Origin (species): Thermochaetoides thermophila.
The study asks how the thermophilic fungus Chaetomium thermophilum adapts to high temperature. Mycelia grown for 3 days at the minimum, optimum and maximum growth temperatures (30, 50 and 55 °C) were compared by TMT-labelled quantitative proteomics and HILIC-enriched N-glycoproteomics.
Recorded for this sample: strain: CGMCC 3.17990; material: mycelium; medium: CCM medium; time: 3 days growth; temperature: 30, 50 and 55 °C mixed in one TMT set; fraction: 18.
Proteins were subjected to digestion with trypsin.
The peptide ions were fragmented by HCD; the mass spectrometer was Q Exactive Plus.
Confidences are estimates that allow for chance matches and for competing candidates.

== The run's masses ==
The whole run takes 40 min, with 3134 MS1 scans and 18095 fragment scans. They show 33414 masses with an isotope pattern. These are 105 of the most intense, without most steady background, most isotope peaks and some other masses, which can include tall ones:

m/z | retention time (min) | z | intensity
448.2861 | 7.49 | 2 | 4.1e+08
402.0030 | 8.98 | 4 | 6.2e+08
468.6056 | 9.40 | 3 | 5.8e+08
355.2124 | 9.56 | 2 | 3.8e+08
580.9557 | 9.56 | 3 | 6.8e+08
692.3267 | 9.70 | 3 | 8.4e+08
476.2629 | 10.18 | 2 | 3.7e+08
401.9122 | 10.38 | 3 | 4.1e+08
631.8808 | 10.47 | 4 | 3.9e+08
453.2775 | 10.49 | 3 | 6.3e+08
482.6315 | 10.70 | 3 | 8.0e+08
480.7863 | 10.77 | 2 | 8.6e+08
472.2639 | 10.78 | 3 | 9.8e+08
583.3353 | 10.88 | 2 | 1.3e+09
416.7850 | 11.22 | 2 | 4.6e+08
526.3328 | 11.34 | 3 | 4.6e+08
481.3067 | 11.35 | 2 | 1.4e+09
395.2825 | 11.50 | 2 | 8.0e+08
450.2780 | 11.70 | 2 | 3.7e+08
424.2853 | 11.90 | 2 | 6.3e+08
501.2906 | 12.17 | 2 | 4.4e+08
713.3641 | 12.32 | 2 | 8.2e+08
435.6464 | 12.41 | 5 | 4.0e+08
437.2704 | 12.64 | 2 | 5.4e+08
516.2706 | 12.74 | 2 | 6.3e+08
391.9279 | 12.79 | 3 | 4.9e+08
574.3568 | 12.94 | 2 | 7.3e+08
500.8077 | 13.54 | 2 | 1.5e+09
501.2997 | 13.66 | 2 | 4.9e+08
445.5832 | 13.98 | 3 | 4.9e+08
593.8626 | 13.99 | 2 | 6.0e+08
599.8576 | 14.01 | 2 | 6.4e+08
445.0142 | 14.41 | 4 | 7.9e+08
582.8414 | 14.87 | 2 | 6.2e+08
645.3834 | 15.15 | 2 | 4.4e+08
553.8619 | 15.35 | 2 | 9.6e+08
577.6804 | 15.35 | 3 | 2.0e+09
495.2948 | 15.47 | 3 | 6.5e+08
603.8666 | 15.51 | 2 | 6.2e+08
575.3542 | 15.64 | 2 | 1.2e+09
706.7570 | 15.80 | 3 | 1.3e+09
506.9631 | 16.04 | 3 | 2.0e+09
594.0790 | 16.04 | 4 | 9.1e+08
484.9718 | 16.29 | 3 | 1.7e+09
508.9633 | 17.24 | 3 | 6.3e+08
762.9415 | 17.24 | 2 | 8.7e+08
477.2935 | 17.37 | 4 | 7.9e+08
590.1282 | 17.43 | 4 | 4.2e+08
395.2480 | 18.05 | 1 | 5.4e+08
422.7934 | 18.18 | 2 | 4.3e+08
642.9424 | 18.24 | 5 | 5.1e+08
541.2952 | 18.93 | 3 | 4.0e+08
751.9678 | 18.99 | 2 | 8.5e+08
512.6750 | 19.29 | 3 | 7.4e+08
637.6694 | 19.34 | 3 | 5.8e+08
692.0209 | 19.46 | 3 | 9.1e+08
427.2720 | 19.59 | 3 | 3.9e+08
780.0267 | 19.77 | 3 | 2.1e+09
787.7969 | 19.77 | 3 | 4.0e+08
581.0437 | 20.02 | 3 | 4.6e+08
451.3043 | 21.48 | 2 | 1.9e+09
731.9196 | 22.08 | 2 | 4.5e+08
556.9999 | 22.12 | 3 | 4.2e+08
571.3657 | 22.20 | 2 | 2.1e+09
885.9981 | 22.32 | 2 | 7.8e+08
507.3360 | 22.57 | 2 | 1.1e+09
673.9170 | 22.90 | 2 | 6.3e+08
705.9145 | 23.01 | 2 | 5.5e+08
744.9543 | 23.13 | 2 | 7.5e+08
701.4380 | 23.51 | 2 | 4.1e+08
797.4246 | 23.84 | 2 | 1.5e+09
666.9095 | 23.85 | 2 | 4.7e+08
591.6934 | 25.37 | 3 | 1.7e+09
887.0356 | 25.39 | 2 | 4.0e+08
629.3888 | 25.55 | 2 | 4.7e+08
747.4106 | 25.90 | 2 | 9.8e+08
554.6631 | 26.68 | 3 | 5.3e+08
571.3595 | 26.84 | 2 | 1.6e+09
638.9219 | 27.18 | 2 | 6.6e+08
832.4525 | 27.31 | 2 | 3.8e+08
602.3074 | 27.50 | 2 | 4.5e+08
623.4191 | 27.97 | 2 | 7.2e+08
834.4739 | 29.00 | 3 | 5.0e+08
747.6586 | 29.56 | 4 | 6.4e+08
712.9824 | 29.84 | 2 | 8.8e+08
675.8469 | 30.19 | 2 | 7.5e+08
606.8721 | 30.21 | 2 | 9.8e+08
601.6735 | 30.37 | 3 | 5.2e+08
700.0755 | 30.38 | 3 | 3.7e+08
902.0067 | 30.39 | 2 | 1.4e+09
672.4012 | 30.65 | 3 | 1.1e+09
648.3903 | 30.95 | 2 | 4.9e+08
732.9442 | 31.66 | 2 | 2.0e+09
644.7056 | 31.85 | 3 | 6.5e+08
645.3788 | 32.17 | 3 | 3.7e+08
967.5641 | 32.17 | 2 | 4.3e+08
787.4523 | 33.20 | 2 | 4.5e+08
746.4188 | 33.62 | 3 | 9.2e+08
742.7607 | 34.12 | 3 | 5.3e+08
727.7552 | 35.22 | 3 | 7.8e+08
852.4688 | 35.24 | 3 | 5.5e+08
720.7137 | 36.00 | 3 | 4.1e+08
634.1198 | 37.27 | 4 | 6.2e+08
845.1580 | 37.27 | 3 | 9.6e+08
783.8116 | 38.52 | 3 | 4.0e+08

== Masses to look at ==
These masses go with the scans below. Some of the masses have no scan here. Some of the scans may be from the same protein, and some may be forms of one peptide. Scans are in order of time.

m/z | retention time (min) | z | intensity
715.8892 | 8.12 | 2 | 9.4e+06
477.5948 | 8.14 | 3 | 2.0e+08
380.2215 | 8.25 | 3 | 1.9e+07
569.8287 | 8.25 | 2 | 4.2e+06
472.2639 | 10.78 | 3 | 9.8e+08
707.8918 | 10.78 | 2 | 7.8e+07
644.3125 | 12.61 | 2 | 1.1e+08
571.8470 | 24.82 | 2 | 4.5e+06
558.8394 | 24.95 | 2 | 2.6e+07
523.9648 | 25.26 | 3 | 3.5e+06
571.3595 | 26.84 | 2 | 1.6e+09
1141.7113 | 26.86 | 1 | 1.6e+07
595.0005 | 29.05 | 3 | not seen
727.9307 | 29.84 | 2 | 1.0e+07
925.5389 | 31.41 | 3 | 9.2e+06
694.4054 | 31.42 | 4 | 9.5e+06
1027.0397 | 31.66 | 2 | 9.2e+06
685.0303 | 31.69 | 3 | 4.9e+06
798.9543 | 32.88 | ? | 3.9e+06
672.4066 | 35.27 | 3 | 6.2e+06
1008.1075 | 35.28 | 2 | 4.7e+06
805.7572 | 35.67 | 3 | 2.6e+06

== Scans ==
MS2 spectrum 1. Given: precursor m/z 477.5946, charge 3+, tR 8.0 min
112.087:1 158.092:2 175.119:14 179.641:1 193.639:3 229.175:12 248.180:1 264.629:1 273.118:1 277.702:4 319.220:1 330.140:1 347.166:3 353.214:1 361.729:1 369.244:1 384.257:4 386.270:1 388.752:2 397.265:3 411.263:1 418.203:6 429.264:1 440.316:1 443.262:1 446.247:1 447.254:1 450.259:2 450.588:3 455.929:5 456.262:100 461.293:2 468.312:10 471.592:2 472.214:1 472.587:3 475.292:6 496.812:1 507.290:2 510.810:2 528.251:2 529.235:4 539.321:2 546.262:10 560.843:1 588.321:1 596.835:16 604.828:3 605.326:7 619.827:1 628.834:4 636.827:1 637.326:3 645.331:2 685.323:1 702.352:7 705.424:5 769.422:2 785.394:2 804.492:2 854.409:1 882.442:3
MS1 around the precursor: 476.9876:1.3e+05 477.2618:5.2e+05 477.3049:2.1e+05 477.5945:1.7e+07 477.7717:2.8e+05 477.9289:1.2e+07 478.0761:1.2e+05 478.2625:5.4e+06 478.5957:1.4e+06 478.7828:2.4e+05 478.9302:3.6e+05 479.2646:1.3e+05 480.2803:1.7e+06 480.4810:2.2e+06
Proposed peptide: [TMT6plex]-RVPM[Oxidation]GVQAGDR (99%)
Ion assignments: 175.119 = y1, 347.166 = y3, 418.203 = y4, 546.262 = y5, 645.331 = y6, 702.352 = y7, 386.270 = b1, 193.639 = b1++, 443.262 = b6++, 507.290 = b7++, 628.834 = b10++, 158.092 = y1-NH3, 273.118 = y2-NH3, 330.140 = y3-NH3, 528.251 = y5-H2O, 529.235 = y5-NH3, 264.629 = y5-H2O++, 685.323 = y7-NH3, 785.394 = y8-CH4SO, 882.442 = y9-CH4SO, 468.312 = b2-NH3, 769.422 = b5-NH3, 619.827 = b10-H2O++, 456.262 = precursor-CH4SO+++, 471.592 = precursor-H2O+++, 112.087 = Imm-R-NH3

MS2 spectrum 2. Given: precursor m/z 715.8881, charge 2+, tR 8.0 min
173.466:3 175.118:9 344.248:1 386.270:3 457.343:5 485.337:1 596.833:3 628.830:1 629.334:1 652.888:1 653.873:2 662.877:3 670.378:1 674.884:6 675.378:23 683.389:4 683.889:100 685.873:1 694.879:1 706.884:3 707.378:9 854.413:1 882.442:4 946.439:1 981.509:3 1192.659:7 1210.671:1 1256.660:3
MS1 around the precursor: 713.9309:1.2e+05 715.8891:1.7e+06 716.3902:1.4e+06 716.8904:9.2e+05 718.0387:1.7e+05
Same neutral mass as scan 1, in a different charge state and at about the same time. The peaks in common include that scan's b1, b10++ and y1.
Proposed peptide: [TMT6plex]-RVPM[Oxidation]GVQAGDR (90%)
Ion assignments: 175.118 = y1, 946.439 = y9, 386.270 = b1, 485.337 = b2, 1256.660 = b10, 628.830 = b10++, 882.442 = y9-CH4SO, 981.509 = y10-CH4SO, 1192.659 = b10-CH4SO, 457.343 = a2, 683.889 = precursor-CH4SO++, 706.884 = precursor-H2O++, 707.378 = precursor-NH3++, 629.334 = b10++ M+1

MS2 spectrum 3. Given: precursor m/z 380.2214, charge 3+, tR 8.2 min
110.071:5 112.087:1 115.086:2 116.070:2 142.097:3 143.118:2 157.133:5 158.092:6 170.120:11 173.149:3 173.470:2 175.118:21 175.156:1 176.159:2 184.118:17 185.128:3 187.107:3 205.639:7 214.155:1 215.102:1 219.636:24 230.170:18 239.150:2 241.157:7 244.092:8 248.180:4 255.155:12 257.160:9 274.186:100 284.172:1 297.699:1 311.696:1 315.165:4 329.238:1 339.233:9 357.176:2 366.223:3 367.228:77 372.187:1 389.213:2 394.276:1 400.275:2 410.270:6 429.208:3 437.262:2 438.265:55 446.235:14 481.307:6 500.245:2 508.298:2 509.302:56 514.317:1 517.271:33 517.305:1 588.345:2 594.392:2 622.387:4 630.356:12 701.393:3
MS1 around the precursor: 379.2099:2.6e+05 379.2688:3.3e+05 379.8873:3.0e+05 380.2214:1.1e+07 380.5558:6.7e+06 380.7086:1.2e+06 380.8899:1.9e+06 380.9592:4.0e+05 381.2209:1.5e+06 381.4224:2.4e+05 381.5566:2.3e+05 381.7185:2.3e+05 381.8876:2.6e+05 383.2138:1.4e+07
Proposed peptide: [TMT6plex]-HAALAGDVR (99%)
Ion assignments: 175.118 = y1, 274.186 = y2, 389.213 = y3, 446.235 = y4, 517.271 = y5, 630.356 = y6, 701.393 = y7, 367.228 = b1, 184.118 = b1++, 438.265 = b2, 219.636 = b2++, 509.302 = b3, 255.155 = b3++, 622.387 = b4, 311.696 = b4++, 158.092 = y1-NH3, 257.160 = y2-NH3, 372.187 = y3-NH3, 429.208 = y4-NH3, 500.245 = y5-NH3, 339.233 = a1, 410.270 = a2, 481.307 = a3, 594.392 = a4, 157.133 = int(AL-CO), 185.128 = int(AL), 187.107 = int(DV-CO), 215.102 = int(DV), 244.092 = int(AGD), 357.176 = int(LAGD), 110.071 = Imm-H, 112.087 = Imm-R-NH3, 230.170 = cleaved tag

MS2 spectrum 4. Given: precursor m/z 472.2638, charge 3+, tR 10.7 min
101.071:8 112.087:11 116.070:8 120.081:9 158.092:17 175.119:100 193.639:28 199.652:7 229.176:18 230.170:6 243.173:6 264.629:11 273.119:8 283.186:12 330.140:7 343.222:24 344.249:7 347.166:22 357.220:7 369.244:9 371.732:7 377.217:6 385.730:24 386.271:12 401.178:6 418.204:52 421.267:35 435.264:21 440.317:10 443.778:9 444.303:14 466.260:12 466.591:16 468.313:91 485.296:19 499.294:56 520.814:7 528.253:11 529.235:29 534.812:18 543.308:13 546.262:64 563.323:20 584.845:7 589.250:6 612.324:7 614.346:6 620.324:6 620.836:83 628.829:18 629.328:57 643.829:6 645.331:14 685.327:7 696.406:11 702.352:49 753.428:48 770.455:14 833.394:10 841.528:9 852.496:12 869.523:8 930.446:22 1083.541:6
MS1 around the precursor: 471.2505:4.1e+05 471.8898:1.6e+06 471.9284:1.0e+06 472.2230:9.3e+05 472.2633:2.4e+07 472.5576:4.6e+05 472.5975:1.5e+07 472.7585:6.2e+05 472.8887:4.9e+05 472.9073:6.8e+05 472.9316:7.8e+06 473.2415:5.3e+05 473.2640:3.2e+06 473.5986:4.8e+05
Compared with scan 2, the neutral mass is about 15.99 Da lighter. Recurring here: that scan's b1 and y1. Moved by the same mass, divided by the ion's charge: scan 2's b10++ to 620.836, y9 to 930.446.
Proposed peptide: [TMT6plex]-RVPMGVQAGDR (99%)
Ion assignments: 175.119 = y1, 347.166 = y3, 418.204 = y4, 546.262 = y5, 645.331 = y6, 702.352 = y7, 833.394 = y8, 930.446 = y9, 386.271 = b1, 193.639 = b1++, 243.173 = b2++, 357.220 = b4++, 770.455 = b5, 385.730 = b5++, 869.523 = b6, 435.264 = b6++, 499.294 = b7++, 534.812 = b8++, 563.323 = b9++, 620.836 = b10++, 158.092 = y1-NH3, 273.119 = y2-NH3, 330.140 = y3-NH3, 401.178 = y4-NH3, 528.253 = y5-H2O, 529.235 = y5-NH3, 264.629 = y5-H2O++, 685.327 = y7-NH3, 468.313 = b2-NH3, 283.186 = b3-NH3++, 696.406 = b4-NH3, 753.428 = b5-NH3, 377.217 = b5-NH3++, 852.496 = b6-NH3, 612.324 = b10-NH3++, 841.528 = a6, 466.260 = precursor-H2O+++, 466.591 = precursor-NH3+++, 101.071 = Imm-Q, 112.087 = Imm-R-NH3, 230.170 = cleaved tag

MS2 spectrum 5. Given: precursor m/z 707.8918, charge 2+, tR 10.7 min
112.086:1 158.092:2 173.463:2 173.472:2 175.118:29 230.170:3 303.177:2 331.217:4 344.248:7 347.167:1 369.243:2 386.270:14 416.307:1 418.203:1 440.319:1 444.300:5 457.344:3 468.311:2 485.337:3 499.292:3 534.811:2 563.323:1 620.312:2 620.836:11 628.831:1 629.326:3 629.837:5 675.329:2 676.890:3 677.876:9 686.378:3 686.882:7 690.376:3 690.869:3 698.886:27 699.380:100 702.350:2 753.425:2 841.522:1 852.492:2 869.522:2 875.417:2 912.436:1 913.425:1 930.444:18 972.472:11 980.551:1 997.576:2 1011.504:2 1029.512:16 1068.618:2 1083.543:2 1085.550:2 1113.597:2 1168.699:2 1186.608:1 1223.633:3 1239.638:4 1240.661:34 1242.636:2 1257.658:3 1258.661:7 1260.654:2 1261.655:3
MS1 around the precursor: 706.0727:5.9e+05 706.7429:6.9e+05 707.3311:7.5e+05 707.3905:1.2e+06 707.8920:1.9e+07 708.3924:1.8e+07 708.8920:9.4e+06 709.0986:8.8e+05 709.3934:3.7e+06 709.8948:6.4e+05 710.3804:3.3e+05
The same neutral mass as scan 4, at another charge and at about the same time. Recurring here: that scan's b8++, b9++, b10++, y1, y3, y4, y7 and y9.
Proposed peptide: [TMT6plex]-RVPMGVQAGDR (99%)
Ion assignments: 175.118 = y1, 347.167 = y3, 418.203 = y4, 702.350 = y7, 930.444 = y9, 1029.512 = y10, 386.270 = b1, 485.337 = b2, 869.522 = b6, 997.576 = b7, 499.292 = b7++, 1068.618 = b8, 534.811 = b8++, 563.323 = b9++, 1240.661 = b10, 620.836 = b10++, 158.092 = y1-NH3, 912.436 = y9-H2O, 913.425 = y9-NH3, 1011.504 = y10-H2O, 468.311 = b2-NH3, 753.425 = b5-NH3, 852.492 = b6-NH3, 980.551 = b7-NH3, 1223.633 = b10-NH3, 457.344 = a2, 841.522 = a6, 698.886 = precursor-H2O++, 699.380 = precursor-NH3++, 112.086 = Imm-R-NH3, 230.170 = cleaved tag
Probable second peptide in the scan: [TMT6plex]-TLPPGTTSEQR, charge 2, m/z 708.39; its peaks: 303.177 = y2, 444.300 = b2, 875.417 = y8, 972.472 = y9, 1085.550 = y10, 1113.597 = b9

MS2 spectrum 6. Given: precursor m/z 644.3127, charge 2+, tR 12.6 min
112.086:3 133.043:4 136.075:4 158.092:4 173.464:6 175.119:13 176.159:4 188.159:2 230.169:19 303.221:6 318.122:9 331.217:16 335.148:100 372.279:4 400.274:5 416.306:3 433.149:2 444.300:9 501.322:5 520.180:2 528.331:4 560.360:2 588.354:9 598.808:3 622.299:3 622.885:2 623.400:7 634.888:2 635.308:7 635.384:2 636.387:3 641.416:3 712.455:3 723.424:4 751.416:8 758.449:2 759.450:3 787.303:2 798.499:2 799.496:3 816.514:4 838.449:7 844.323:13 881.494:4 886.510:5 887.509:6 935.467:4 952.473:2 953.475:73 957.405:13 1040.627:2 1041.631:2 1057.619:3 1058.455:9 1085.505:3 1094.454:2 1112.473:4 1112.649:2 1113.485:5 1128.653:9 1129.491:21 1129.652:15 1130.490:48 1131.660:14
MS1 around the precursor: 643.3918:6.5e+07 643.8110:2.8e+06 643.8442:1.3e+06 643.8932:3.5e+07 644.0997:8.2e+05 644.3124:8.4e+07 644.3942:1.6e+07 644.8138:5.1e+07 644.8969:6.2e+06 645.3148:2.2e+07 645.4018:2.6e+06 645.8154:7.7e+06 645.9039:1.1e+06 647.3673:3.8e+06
Proposed peptide: [TMT6plex]-TIGSYSDC[Carbamidomethyl]R (99%)
Ion assignments: 175.119 = y1, 335.148 = y2, 787.303 = y6, 844.323 = y7, 957.405 = y8, 331.217 = b1, 444.300 = b2, 501.322 = b3, 588.354 = b4, 751.416 = b5, 838.449 = b6, 953.475 = b7, 158.092 = y1-NH3, 318.122 = y2-NH3, 433.149 = y3-NH3, 520.180 = y4-NH3, 935.467 = b7-H2O, 303.221 = a1, 416.306 = a2, 560.360 = a4, 723.424 = a5, 635.308 = precursor-H2O++, 112.086 = Imm-R-NH3, 133.043 = Imm-C(cam), 136.075 = Imm-Y, 230.169 = cleaved tag

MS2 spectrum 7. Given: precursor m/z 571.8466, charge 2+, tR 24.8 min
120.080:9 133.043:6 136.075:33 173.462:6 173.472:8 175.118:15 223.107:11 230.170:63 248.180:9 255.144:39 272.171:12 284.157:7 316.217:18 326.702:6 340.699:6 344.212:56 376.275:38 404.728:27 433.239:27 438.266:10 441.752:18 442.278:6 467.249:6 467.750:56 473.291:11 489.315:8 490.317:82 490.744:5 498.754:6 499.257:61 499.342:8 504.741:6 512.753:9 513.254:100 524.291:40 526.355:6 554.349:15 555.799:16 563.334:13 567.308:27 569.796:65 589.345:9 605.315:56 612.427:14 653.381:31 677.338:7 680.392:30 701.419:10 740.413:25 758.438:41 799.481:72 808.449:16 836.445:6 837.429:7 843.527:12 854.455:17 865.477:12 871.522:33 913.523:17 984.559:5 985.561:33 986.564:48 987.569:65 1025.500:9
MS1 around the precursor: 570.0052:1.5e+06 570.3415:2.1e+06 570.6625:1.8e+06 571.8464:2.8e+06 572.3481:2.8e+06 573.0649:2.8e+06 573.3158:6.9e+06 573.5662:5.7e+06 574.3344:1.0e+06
Proposed peptide: [TMT6plex]-NPIFGLPR (99%)
Ion assignments: 175.118 = y1, 272.171 = y2, 442.278 = y4, 589.345 = y5, 799.481 = y7, 344.212 = b1, 554.349 = b3, 701.419 = b4, 758.438 = b5, 871.522 = b6, 255.144 = y2-NH3, 316.217 = a1, 526.355 = a3, 843.527 = a6, 563.334 = precursor-NH3++, 120.080 = Imm-F, 230.170 = cleaved tag

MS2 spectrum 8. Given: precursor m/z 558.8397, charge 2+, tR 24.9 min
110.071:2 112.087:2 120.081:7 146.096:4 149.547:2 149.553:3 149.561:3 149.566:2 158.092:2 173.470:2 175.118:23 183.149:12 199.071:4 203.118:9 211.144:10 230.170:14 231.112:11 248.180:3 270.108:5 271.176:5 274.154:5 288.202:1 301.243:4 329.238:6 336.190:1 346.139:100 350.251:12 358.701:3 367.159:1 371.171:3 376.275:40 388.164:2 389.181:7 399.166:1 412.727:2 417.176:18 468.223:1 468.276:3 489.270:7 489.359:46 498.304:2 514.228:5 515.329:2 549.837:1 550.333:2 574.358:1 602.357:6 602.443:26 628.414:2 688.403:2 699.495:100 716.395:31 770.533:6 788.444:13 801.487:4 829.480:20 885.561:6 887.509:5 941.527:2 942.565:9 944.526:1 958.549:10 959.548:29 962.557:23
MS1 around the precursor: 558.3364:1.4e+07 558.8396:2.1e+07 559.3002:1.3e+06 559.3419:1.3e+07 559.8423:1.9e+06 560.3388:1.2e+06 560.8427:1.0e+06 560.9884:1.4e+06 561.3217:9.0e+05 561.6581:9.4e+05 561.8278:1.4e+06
Proposed peptide: [TMT6plex]-VC[Carbamidomethyl]LNILR (99%)
Ion assignments: 175.118 = y1, 288.202 = y2, 515.329 = y4, 628.414 = y5, 788.444 = y6, 329.238 = b1, 489.270 = b2, 602.357 = b3, 716.395 = b4, 829.480 = b5, 942.565 = b6, 158.092 = y1-NH3, 271.176 = y2-NH3, 498.304 = y4-NH3, 301.243 = a1, 574.358 = a3, 688.403 = a4, 801.487 = a5, 549.837 = precursor-H2O++, 550.333 = precursor-NH3++, 112.087 = Imm-R-NH3, 230.170 = cleaved tag

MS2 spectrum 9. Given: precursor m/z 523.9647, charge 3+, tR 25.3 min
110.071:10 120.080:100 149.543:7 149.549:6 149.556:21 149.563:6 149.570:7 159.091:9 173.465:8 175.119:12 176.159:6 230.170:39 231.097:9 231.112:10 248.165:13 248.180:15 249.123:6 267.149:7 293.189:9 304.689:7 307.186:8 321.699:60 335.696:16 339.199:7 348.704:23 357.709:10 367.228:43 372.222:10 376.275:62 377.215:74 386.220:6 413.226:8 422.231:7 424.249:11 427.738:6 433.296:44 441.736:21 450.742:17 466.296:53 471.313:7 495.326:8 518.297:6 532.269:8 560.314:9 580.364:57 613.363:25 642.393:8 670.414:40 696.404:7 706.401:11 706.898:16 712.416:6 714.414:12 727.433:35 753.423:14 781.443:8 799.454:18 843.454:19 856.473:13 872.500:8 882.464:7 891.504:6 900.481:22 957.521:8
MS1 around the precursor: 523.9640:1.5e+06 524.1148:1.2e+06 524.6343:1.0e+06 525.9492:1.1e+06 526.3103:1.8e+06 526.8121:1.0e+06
Proposed peptide: [TMT6plex]-HVFTE[Carbamidomethyl]FFK[TMT6plex] (40%)
Ion assignments: 376.275 = y1, 670.414 = y3, 856.473 = y4, 957.521 = y5, 367.228 = b1, 466.296 = b2, 613.363 = b3, 307.186 = b3++, 714.414 = b4, 357.709 = b4++, 900.481 = b5, 450.742 = b5++, 696.404 = b4-H2O, 348.704 = b4-H2O++, 882.464 = b5-H2O, 441.736 = b5-H2O++, 231.112 = int(FT-H2O), 249.123 = int(FT), 110.071 = Imm-H, 120.080 = Imm-F, 230.170 = cleaved tag

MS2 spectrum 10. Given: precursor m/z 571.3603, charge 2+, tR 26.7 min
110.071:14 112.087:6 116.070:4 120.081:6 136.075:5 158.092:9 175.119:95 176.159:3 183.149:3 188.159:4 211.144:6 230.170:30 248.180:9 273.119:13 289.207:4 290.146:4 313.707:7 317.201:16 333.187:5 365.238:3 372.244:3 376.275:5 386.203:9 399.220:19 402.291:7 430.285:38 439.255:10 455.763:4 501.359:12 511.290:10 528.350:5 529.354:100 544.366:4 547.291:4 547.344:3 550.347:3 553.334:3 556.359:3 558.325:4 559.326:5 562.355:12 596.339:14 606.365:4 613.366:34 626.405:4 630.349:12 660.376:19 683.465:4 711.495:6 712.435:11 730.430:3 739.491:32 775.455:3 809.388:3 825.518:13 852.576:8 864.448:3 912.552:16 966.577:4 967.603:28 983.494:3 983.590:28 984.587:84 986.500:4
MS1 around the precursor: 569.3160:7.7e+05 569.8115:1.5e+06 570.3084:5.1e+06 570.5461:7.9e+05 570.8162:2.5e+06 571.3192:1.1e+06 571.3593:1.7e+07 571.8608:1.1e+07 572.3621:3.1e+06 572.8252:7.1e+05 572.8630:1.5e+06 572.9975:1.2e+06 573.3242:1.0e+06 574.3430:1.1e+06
Proposed peptide: [TMT6plex]-SLVPLLDR (99%)
Ion assignments: 175.119 = y1, 290.146 = y2, 613.366 = y5, 712.435 = y6, 825.518 = y7, 317.201 = b1, 430.285 = b2, 529.354 = b3, 626.405 = b4, 739.491 = b5, 852.576 = b6, 967.603 = b7, 158.092 = y1-NH3, 273.119 = y2-NH3, 386.203 = y3-NH3, 596.339 = y5-NH3, 289.207 = a1, 402.291 = a2, 501.359 = a3, 711.495 = a5, 562.355 = precursor-H2O++, 183.149 = int(PL-CO), 211.144 = int(PL), 439.255 = int(PLLD), 112.087 = Imm-R-NH3, 230.170 = cleaved tag

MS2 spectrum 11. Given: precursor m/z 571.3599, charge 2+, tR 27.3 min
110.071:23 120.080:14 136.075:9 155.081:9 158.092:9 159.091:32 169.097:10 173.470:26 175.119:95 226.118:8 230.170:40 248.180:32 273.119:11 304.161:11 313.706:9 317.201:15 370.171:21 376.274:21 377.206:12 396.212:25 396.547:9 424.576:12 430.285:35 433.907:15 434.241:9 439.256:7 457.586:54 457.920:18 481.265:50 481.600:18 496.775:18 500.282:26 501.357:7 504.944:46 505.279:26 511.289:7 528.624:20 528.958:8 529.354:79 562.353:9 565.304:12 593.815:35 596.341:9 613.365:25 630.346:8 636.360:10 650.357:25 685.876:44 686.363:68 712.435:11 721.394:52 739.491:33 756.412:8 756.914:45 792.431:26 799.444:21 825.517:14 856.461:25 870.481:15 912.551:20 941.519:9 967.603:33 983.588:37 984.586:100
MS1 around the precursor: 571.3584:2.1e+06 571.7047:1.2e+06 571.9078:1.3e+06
The same precursor as scan 10. Shared peaks include that scan's b2, b3, b5, b7, y1, y5, y6 and y7.
Proposed peptide: [TMT6plex]-SLVPLLDR (99%)
Ion assignments: 175.119 = y1, 613.365 = y5, 712.435 = y6, 825.517 = y7, 317.201 = b1, 430.285 = b2, 529.354 = b3, 739.491 = b5, 967.603 = b7, 158.092 = y1-NH3, 273.119 = y2-NH3, 596.341 = y5-NH3, 501.357 = a3, 562.353 = precursor-H2O++, 439.256 = int(PLLD), 230.170 = cleaved tag

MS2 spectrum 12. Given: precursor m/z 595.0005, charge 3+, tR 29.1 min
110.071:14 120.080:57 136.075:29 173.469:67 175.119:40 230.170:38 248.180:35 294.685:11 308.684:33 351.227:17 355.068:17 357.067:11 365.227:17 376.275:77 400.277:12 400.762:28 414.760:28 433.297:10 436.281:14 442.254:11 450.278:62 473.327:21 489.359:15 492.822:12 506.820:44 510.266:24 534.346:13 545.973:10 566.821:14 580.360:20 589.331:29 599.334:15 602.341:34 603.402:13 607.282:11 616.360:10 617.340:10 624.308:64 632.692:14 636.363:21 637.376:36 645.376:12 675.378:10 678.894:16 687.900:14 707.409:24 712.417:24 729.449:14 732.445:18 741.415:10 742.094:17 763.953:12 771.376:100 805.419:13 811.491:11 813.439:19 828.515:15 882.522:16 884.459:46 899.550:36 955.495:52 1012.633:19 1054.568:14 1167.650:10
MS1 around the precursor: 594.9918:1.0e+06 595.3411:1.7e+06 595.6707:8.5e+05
Proposed peptide: [TMT6plex]-RTELVALFNTYAR (90%)
Ion assignments: 175.119 = y1, 510.266 = y4, 624.308 = y5, 771.376 = y6, 884.459 = y7, 955.495 = y8, 1054.568 = y9, 1167.650 = y10, 616.360 = b3, 308.684 = b3++, 729.449 = b4, 365.227 = b4++, 828.515 = b5, 414.760 = b5++, 899.550 = b6, 450.278 = b6++, 1012.633 = b7, 506.820 = b7++, 637.376 = b9++, 687.900 = b10++, 607.282 = y5-NH3, 599.334 = b3-NH3, 712.417 = b4-NH3, 811.491 = b5-NH3, 882.522 = b6-NH3, 678.894 = b10-H2O++, 589.331 = precursor-NH3+++, 120.080 = Imm-F, 136.075 = Imm-Y, 230.170 = cleaved tag

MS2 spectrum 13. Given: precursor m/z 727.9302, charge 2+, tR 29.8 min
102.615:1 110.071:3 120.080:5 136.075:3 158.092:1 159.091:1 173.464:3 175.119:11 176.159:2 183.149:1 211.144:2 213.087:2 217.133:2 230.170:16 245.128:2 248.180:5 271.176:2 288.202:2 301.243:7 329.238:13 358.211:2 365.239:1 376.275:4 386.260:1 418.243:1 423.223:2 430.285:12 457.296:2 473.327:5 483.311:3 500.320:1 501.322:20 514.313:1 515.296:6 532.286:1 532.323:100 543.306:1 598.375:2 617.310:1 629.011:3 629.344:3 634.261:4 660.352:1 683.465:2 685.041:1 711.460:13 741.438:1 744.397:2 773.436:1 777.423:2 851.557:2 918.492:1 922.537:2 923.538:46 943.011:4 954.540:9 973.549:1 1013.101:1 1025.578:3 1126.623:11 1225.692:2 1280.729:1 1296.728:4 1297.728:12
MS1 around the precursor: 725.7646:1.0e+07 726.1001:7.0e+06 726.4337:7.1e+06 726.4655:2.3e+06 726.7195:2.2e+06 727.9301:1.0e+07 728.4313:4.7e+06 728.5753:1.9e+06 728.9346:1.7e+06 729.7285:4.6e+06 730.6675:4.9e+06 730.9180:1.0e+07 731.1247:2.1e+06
Proposed peptide: [TMT6plex]-VTAPLPDPFLR (99%)
Ion assignments: 175.119 = y1, 288.202 = y2, 532.323 = y4, 744.397 = y6, 954.540 = y8, 1025.578 = y9, 1126.623 = y10, 329.238 = b1, 430.285 = b2, 501.322 = b3, 598.375 = b4, 711.460 = b5, 923.538 = b7, 158.092 = y1-NH3, 271.176 = y2-NH3, 418.243 = y3-NH3, 514.313 = y4-H2O, 515.296 = y4-NH3, 629.344 = y5-H2O, 483.311 = b3-H2O, 301.243 = a1, 473.327 = a3, 683.465 = a5, 183.149 = int(PL-CO), 211.144 = int(PL), 213.087 = int(PD), 217.133 = int(PF-CO), 245.128 = int(PF), 358.211 = int(PFL), 423.223 = int(PLPD), 120.080 = Imm-F, 230.170 = cleaved tag

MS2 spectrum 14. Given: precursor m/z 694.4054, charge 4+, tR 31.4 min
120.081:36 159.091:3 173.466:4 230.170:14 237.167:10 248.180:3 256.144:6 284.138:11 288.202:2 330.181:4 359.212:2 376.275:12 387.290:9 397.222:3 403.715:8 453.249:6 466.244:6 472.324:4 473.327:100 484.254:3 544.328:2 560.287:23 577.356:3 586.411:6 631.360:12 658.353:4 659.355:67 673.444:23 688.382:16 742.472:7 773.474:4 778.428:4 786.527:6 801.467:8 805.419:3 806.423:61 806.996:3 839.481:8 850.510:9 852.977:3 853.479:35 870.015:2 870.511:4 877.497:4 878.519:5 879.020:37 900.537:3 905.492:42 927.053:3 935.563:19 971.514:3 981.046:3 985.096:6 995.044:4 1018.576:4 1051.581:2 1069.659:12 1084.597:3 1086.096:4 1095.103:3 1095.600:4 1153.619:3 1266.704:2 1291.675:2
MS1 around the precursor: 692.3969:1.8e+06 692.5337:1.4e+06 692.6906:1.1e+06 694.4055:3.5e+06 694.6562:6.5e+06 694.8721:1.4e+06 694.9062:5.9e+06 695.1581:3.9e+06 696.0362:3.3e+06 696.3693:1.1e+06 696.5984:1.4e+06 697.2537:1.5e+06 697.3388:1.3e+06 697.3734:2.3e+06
Proposed peptide: [TMT6plex]-ESNVFVIGSE[Carbamidomethyl]K[TMT6plex]PWISLPK[TMT6plex] (75%)
Ion assignments: 376.275 = y1, 473.327 = y2, 237.167 = y2++, 586.411 = y3, 673.444 = y4, 786.527 = y5, 1069.659 = y7, 806.996 = y9++, 850.510 = y10++, 879.020 = y11++, 935.563 = y12++, 985.096 = y13++, 359.212 = b1, 560.287 = b3, 659.355 = b4, 806.423 = b5, 905.492 = b6, 1018.576 = b7, 853.479 = b11++, 995.044 = b13++, 1051.581 = b14++, 1095.103 = b15++, 870.015 = y11-H2O++, 870.511 = y11-NH3++, 927.053 = y12-NH3++, 1086.096 = b15-H2O++, 631.360 = a4, 778.428 = a5, 877.497 = a6, 256.144 = int(PW-CO), 284.138 = int(PW), 397.222 = int(PWI), 484.254 = int(PWIS), 544.328 = int(E[Carbamidomethyl]K[TMT6plex]), 688.382 = int(GSE[Carbamidomethyl]K[TMT6plex]), 120.081 = Imm-F, 159.091 = Imm-W, 230.170 = cleaved tag, 1095.600 = b15++ M+1

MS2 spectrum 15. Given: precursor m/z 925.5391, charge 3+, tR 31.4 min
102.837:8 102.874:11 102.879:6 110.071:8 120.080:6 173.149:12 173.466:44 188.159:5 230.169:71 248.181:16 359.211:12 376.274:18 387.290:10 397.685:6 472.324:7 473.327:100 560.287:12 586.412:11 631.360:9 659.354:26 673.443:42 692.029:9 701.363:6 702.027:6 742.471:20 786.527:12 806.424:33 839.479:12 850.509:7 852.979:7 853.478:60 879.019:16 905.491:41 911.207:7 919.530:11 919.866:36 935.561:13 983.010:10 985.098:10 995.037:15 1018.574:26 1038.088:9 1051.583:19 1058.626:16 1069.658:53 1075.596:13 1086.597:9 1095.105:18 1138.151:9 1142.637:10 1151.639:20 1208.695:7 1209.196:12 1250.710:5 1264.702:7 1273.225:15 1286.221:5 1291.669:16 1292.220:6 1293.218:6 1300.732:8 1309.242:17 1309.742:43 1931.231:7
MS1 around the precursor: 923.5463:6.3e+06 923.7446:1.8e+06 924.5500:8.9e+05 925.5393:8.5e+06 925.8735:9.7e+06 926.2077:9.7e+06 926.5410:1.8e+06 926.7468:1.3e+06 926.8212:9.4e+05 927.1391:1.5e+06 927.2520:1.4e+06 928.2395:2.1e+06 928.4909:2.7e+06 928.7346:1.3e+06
Proposed peptide: [TMT6plex]-ESNVFVIGSE[Carbamidomethyl]K[TMT6plex]PWISLPK[TMT6plex] (75%)
Ion assignments: 376.274 = y1, 473.327 = y2, 586.412 = y3, 673.443 = y4, 786.527 = y5, 1069.658 = y7, 850.509 = y10++, 879.019 = y11++, 935.561 = y12++, 985.098 = y13++, 1058.626 = y14++, 1208.695 = y17++, 359.211 = b1, 560.287 = b3, 659.354 = b4, 806.424 = b5, 905.491 = b6, 1018.574 = b7, 1075.596 = b8, 853.478 = b11++, 995.037 = b13++, 1051.583 = b14++, 1095.105 = b15++, 1151.639 = b16++, 1086.597 = b15-NH3++, 1142.637 = b16-H2O++, 631.360 = a4, 919.530 = precursor-H2O+++, 919.866 = precursor-NH3+++, 120.080 = Imm-F, 230.169 = cleaved tag, 1209.196 = y17++ M+1

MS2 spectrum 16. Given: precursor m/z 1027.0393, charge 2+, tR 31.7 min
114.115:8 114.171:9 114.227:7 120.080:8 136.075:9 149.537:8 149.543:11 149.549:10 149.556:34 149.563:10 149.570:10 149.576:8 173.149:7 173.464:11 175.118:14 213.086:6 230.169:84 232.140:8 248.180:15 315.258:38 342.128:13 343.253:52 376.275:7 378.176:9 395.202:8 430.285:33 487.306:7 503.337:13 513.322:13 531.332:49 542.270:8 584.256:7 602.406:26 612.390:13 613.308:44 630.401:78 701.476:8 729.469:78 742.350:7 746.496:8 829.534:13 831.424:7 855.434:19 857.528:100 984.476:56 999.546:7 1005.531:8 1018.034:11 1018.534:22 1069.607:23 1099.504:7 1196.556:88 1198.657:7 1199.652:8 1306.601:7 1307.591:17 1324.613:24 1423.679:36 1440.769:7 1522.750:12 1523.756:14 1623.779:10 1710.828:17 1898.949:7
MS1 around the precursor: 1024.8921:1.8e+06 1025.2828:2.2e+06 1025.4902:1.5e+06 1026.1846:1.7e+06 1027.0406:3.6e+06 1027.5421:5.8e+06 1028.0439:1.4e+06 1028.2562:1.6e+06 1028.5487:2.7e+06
Proposed peptide: [TMT6plex]-LSTVVQPDELEAFYGR (99%)
Ion assignments: 175.118 = y1, 232.140 = y2, 395.202 = y3, 542.270 = y4, 613.308 = y5, 742.350 = y6, 855.434 = y7, 984.476 = y8, 1099.504 = y9, 1196.556 = y10, 1324.613 = y11, 1423.679 = y12, 1522.750 = y13, 1710.828 = y15, 343.253 = b1, 430.285 = b2, 531.332 = b3, 630.401 = b4, 729.469 = b5, 857.528 = b6, 1069.607 = b8, 1198.657 = b9, 1440.769 = b11, 378.176 = y3-NH3, 1306.601 = y11-H2O, 1307.591 = y11-NH3, 513.322 = b3-H2O, 612.390 = b4-H2O, 315.258 = a1, 503.337 = a3, 602.406 = a4, 701.476 = a5, 829.534 = a6, 1018.034 = precursor-H2O++, 1018.534 = precursor-NH3++, 213.086 = int(PD), 342.128 = int(PDE), 584.256 = int(PDELE), 120.080 = Imm-F, 136.075 = Imm-Y, 230.169 = cleaved tag, 1199.652 = b9 M+1, 1523.756 = y13 M+1

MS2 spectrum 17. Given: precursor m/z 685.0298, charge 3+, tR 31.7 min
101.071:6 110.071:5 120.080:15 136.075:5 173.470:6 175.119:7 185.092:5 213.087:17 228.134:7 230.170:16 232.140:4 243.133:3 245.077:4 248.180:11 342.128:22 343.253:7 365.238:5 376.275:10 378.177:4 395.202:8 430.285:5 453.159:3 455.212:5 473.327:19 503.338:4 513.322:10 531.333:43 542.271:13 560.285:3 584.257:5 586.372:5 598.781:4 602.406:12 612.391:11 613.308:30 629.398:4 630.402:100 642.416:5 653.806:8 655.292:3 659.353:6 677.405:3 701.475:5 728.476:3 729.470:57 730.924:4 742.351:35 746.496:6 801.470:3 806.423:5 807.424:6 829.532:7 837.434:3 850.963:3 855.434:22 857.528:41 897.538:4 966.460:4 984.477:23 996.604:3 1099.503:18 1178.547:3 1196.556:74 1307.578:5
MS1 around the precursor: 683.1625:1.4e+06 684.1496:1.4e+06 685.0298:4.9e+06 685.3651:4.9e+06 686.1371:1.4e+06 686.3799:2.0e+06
The same neutral mass as scan 16, in a different charge state and at about the same time. The peaks in common include that scan's y3, y4, y5, y6, y7, y8, y9 and y10.
Proposed peptide: [TMT6plex]-LSTVVQPDELEAFYGR (99%)
Ion assignments: 175.119 = y1, 232.140 = y2, 395.202 = y3, 542.271 = y4, 613.308 = y5, 742.351 = y6, 855.434 = y7, 984.477 = y8, 1099.503 = y9, 1196.556 = y10, 598.781 = y10++, 343.253 = b1, 430.285 = b2, 531.333 = b3, 630.402 = b4, 729.470 = b5, 857.528 = b6, 378.177 = y3-NH3, 966.460 = y8-H2O, 1178.547 = y10-H2O, 1307.578 = y11-NH3, 653.806 = y11-H2O++, 513.322 = b3-H2O, 612.391 = b4-H2O, 503.338 = a3, 602.406 = a4, 701.475 = a5, 829.532 = a6, 185.092 = int(PD-CO), 213.087 = int(PD), 228.134 = int(VQ), 243.133 = int(EL), 245.077 = int(DE), 342.128 = int(PDE), 455.212 = int(PDEL), 584.257 = int(PDELE), 655.292 = int(PDELEA), 101.071 = Imm-Q, 120.080 = Imm-F, 136.075 = Imm-Y, 230.170 = cleaved tag

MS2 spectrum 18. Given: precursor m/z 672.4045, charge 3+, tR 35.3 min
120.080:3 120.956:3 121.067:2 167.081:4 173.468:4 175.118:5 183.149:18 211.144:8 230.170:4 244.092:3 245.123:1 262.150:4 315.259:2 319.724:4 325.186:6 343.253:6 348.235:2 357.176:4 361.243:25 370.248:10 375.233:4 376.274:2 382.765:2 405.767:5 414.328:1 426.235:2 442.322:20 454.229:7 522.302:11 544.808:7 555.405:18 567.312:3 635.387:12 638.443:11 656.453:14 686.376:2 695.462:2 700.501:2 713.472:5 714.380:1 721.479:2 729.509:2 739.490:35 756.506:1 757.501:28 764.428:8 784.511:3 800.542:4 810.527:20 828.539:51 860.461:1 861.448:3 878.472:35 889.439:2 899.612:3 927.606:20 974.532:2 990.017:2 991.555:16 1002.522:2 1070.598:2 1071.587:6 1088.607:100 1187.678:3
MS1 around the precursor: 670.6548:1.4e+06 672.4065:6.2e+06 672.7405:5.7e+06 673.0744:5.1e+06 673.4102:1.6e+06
Proposed peptide: [TMT6plex]-LVLTTAVPLNELFLSR (99%)
Ion assignments: 175.118 = y1, 262.150 = y2, 375.233 = y3, 522.302 = y4, 635.387 = y5, 764.428 = y6, 878.472 = y7, 991.555 = y8, 1088.607 = y9, 544.808 = y9++, 1187.678 = y10, 343.253 = b1, 442.322 = b2, 555.405 = b3, 656.453 = b4, 757.501 = b5, 828.539 = b6, 927.606 = b7, 245.123 = y2-NH3, 860.461 = y7-H2O, 861.448 = y7-NH3, 974.532 = y8-NH3, 1070.598 = y9-H2O, 1071.587 = y9-NH3, 638.443 = b4-H2O, 739.490 = b5-H2O, 810.527 = b6-H2O, 315.259 = a1, 414.328 = a2, 729.509 = a5, 800.542 = a6, 899.612 = a7, 183.149 = int(PL-CO), 211.144 = int(PL), 244.092 = int(NE), 325.186 = int(PLN), 357.176 = int(LNE), 454.229 = int(PLNE), 567.312 = int(PLNEL), 714.380 = int(PLNELF), 120.080 = Imm-F, 230.170 = cleaved tag

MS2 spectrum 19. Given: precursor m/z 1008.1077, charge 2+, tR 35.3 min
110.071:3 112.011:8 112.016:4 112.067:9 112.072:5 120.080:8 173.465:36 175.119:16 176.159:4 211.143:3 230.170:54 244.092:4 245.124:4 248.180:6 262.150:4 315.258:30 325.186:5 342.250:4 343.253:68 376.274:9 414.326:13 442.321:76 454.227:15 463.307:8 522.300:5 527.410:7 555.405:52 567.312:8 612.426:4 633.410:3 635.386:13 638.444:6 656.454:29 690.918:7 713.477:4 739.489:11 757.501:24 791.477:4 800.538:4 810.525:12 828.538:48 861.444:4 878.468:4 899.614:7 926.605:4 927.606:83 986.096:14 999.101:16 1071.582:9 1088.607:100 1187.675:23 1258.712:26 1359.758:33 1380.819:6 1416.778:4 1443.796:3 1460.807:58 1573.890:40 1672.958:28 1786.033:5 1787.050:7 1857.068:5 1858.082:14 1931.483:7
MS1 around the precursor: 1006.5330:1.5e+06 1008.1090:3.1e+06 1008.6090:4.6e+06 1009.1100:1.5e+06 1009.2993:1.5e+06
Same neutral mass as scan 18, at another charge and at about the same time. Recurring here: scan 18's b7, y1, y2, y4, y5, y7, y9 and y10.
Proposed peptide: [TMT6plex]-LVLTTAVPLNELFLSR (99%)
Ion assignments: 175.119 = y1, 262.150 = y2, 522.300 = y4, 635.386 = y5, 878.468 = y7, 1088.607 = y9, 1187.675 = y10, 1258.712 = y11, 1359.758 = y12, 1460.807 = y13, 1573.890 = y14, 1672.958 = y15, 343.253 = b1, 442.321 = b2, 555.405 = b3, 656.454 = b4, 757.501 = b5, 828.538 = b6, 927.606 = b7, 1380.819 = b11, 245.124 = y2-NH3, 861.444 = y7-NH3, 1071.582 = y9-NH3, 638.444 = b4-H2O, 739.489 = b5-H2O, 810.525 = b6-H2O, 315.258 = a1, 414.326 = a2, 527.410 = a3, 800.538 = a6, 899.614 = a7, 999.101 = precursor-H2O++, 211.143 = int(PL), 244.092 = int(NE), 325.186 = int(PLN), 454.227 = int(PLNE), 567.312 = int(PLNEL), 120.080 = Imm-F, 230.170 = cleaved tag

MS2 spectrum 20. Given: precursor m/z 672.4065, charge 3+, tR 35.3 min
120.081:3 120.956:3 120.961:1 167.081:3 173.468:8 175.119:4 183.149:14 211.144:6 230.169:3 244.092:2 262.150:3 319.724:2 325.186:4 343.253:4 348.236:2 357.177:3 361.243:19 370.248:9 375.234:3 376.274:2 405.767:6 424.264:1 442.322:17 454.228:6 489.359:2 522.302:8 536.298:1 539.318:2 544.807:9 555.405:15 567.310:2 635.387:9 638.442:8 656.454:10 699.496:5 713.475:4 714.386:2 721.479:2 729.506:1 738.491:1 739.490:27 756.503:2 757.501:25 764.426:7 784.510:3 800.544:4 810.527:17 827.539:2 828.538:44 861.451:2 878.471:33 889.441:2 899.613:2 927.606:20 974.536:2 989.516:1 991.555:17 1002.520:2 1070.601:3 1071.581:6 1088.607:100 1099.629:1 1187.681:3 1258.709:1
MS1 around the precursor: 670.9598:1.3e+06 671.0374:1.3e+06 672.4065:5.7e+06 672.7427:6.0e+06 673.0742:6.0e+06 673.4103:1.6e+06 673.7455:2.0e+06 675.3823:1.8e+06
Same neutral mass as scan 19, in a different charge state and at about the same time. Shared peaks include scan 19's y1, y2, y4, y5, y7, y9, y10 and y11.
Proposed peptide: [TMT6plex]-LVLTTAVPLNELFLSR (99%)
Ion assignments: 175.119 = y1, 262.150 = y2, 375.234 = y3, 522.302 = y4, 635.387 = y5, 764.426 = y6, 878.471 = y7, 991.555 = y8, 1088.607 = y9, 544.807 = y9++, 1187.681 = y10, 1258.709 = y11, 343.253 = b1, 442.322 = b2, 555.405 = b3, 656.454 = b4, 757.501 = b5, 828.538 = b6, 927.606 = b7, 861.451 = y7-NH3, 974.536 = y8-NH3, 1070.601 = y9-H2O, 1071.581 = y9-NH3, 536.298 = y9-NH3++, 638.442 = b4-H2O, 739.490 = b5-H2O, 810.527 = b6-H2O, 729.506 = a5, 800.544 = a6, 899.613 = a7, 183.149 = int(PL-CO), 211.144 = int(PL), 244.092 = int(NE), 325.186 = int(PLN), 357.177 = int(LNE), 454.228 = int(PLNE), 567.310 = int(PLNEL), 120.081 = Imm-F, 230.169 = cleaved tag

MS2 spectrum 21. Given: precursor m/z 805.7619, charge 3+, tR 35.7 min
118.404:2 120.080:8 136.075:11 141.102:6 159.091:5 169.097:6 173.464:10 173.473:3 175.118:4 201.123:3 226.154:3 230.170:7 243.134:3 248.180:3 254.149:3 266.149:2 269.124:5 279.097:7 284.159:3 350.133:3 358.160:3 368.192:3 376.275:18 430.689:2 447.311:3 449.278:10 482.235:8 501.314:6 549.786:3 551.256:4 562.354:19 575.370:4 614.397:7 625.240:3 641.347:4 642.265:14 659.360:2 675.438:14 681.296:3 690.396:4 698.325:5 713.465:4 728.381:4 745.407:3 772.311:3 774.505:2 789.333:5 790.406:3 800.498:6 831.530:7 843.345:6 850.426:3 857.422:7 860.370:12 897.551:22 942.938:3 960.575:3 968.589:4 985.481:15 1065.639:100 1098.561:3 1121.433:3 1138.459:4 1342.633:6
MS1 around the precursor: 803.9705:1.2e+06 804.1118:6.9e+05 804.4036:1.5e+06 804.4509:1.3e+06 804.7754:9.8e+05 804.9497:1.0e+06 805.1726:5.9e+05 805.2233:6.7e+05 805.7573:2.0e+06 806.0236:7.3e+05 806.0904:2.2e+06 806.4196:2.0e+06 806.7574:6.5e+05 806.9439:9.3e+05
Proposed peptide: [TMT6plex]-YFTSEQLEDLEGVLWK[TMT6plex] (99%)
Ion assignments: 376.275 = y1, 562.354 = y2, 675.438 = y3, 774.505 = y4, 831.530 = y5, 960.575 = y6, 659.360 = y9++, 641.347 = b3, 728.381 = b4, 857.422 = b5, 985.481 = b6, 1098.561 = b7, 1342.633 = b9, 358.160 = int(LED), 120.080 = Imm-F, 136.075 = Imm-Y, 159.091 = Imm-W, 230.170 = cleaved tag

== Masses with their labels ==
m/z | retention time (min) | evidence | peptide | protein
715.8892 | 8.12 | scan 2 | [TMT6plex]-RVPM[Oxidation]GVQAGDR | Putative mitochondrial 10 kDa heat shock protein (G0S4L1)
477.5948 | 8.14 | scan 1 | [TMT6plex]-RVPM[Oxidation]GVQAGDR | Putative mitochondrial 10 kDa heat shock protein (G0S4L1)
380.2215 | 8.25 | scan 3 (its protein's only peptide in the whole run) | [TMT6plex]-HAALAGDVR | L-type lectin-like domain-containing protein (G0S5M0) (rests on one peptide)
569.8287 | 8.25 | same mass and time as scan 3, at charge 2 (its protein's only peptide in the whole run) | [TMT6plex]-HAALAGDVR | L-type lectin-like domain-containing protein (G0S5M0) (rests on one peptide)
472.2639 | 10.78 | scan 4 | [TMT6plex]-RVPMGVQAGDR | Putative mitochondrial 10 kDa heat shock protein (G0S4L1)
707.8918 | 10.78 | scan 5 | [TMT6plex]-RVPMGVQAGDR | Putative mitochondrial 10 kDa heat shock protein (G0S4L1)
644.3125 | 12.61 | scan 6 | [TMT6plex]-TIGSYSDC[Carbamidomethyl]R | cyclin-dependent kinase (G0S7K2)
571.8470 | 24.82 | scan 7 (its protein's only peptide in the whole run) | [TMT6plex]-NPIFGLPR | Pre-mRNA-splicing factor (G0SFN9) (rests on one peptide)
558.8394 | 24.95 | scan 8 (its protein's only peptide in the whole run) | [TMT6plex]-VC[Carbamidomethyl]LNILR | NEDD8-conjugating enzyme UBC12 (G0SDG2) (rests on one peptide)
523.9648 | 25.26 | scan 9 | [TMT6plex]-HVFTE[Carbamidomethyl]FFK[TMT6plex] (only a guess) | cyclin-dependent kinase (G0S7K2), if the peptide is right
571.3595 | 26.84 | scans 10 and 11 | [TMT6plex]-SLVPLLDR | Putative mitochondrial 10 kDa heat shock protein (G0S4L1)
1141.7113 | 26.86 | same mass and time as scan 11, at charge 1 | [TMT6plex]-SLVPLLDR | Putative mitochondrial 10 kDa heat shock protein (G0S4L1)
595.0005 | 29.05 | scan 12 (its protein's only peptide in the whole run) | [TMT6plex]-RTELVALFNTYAR | Endoplasmic oxidoreductin-1 (G0SCV7) (rests on one peptide)
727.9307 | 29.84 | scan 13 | [TMT6plex]-VTAPLPDPFLR | cyclin-dependent kinase (G0S7K2)
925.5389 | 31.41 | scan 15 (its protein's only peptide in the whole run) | [TMT6plex]-ESNVFVIGSE[Carbamidomethyl]K[TMT6plex]PWISLPK[TMT6plex] (uncertain) | 40S ribosomal protein S4 (G0S1A6), if the peptide is right (rests on one peptide)
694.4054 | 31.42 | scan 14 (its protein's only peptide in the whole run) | [TMT6plex]-ESNVFVIGSE[Carbamidomethyl]K[TMT6plex]PWISLPK[TMT6plex] (uncertain) | 40S ribosomal protein S4 (G0S1A6), if the peptide is right (rests on one peptide)
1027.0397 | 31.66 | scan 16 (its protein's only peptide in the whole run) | [TMT6plex]-LSTVVQPDELEAFYGR | Uncharacterized protein (G0SB22) (rests on one peptide)
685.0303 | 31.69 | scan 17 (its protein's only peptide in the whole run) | [TMT6plex]-LSTVVQPDELEAFYGR | Uncharacterized protein (G0SB22) (rests on one peptide)
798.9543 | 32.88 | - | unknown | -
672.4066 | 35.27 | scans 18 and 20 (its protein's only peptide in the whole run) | [TMT6plex]-LVLTTAVPLNELFLSR | Uncharacterized protein (G0S7A0) (rests on one peptide)
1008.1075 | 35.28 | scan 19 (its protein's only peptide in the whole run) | [TMT6plex]-LVLTTAVPLNELFLSR | Uncharacterized protein (G0S7A0) (rests on one peptide)
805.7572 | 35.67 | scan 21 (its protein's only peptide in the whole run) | [TMT6plex]-YFTSEQLEDLEGVLWK[TMT6plex] | Putative proteasome activator protein (G0SAC4) (rests on one peptide)

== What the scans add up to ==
- Scans 1, 2, 4, 5, 10 and 11: 2 peptides of Putative mitochondrial 10 kDa heat shock protein (CTHT_0031390, G0S4L1, Chaetomium thermophilum). These scans cover residues 11-18 and 63-73 of its 105 residues.
- Scans 6 and 13: 2 peptides of cyclin-dependent kinase (CTHT_0036610, G0S7K2, Chaetomium thermophilum). These scans cover residues 81-89 and 169-179 of its 390 residues. Scan 9 may belong here too.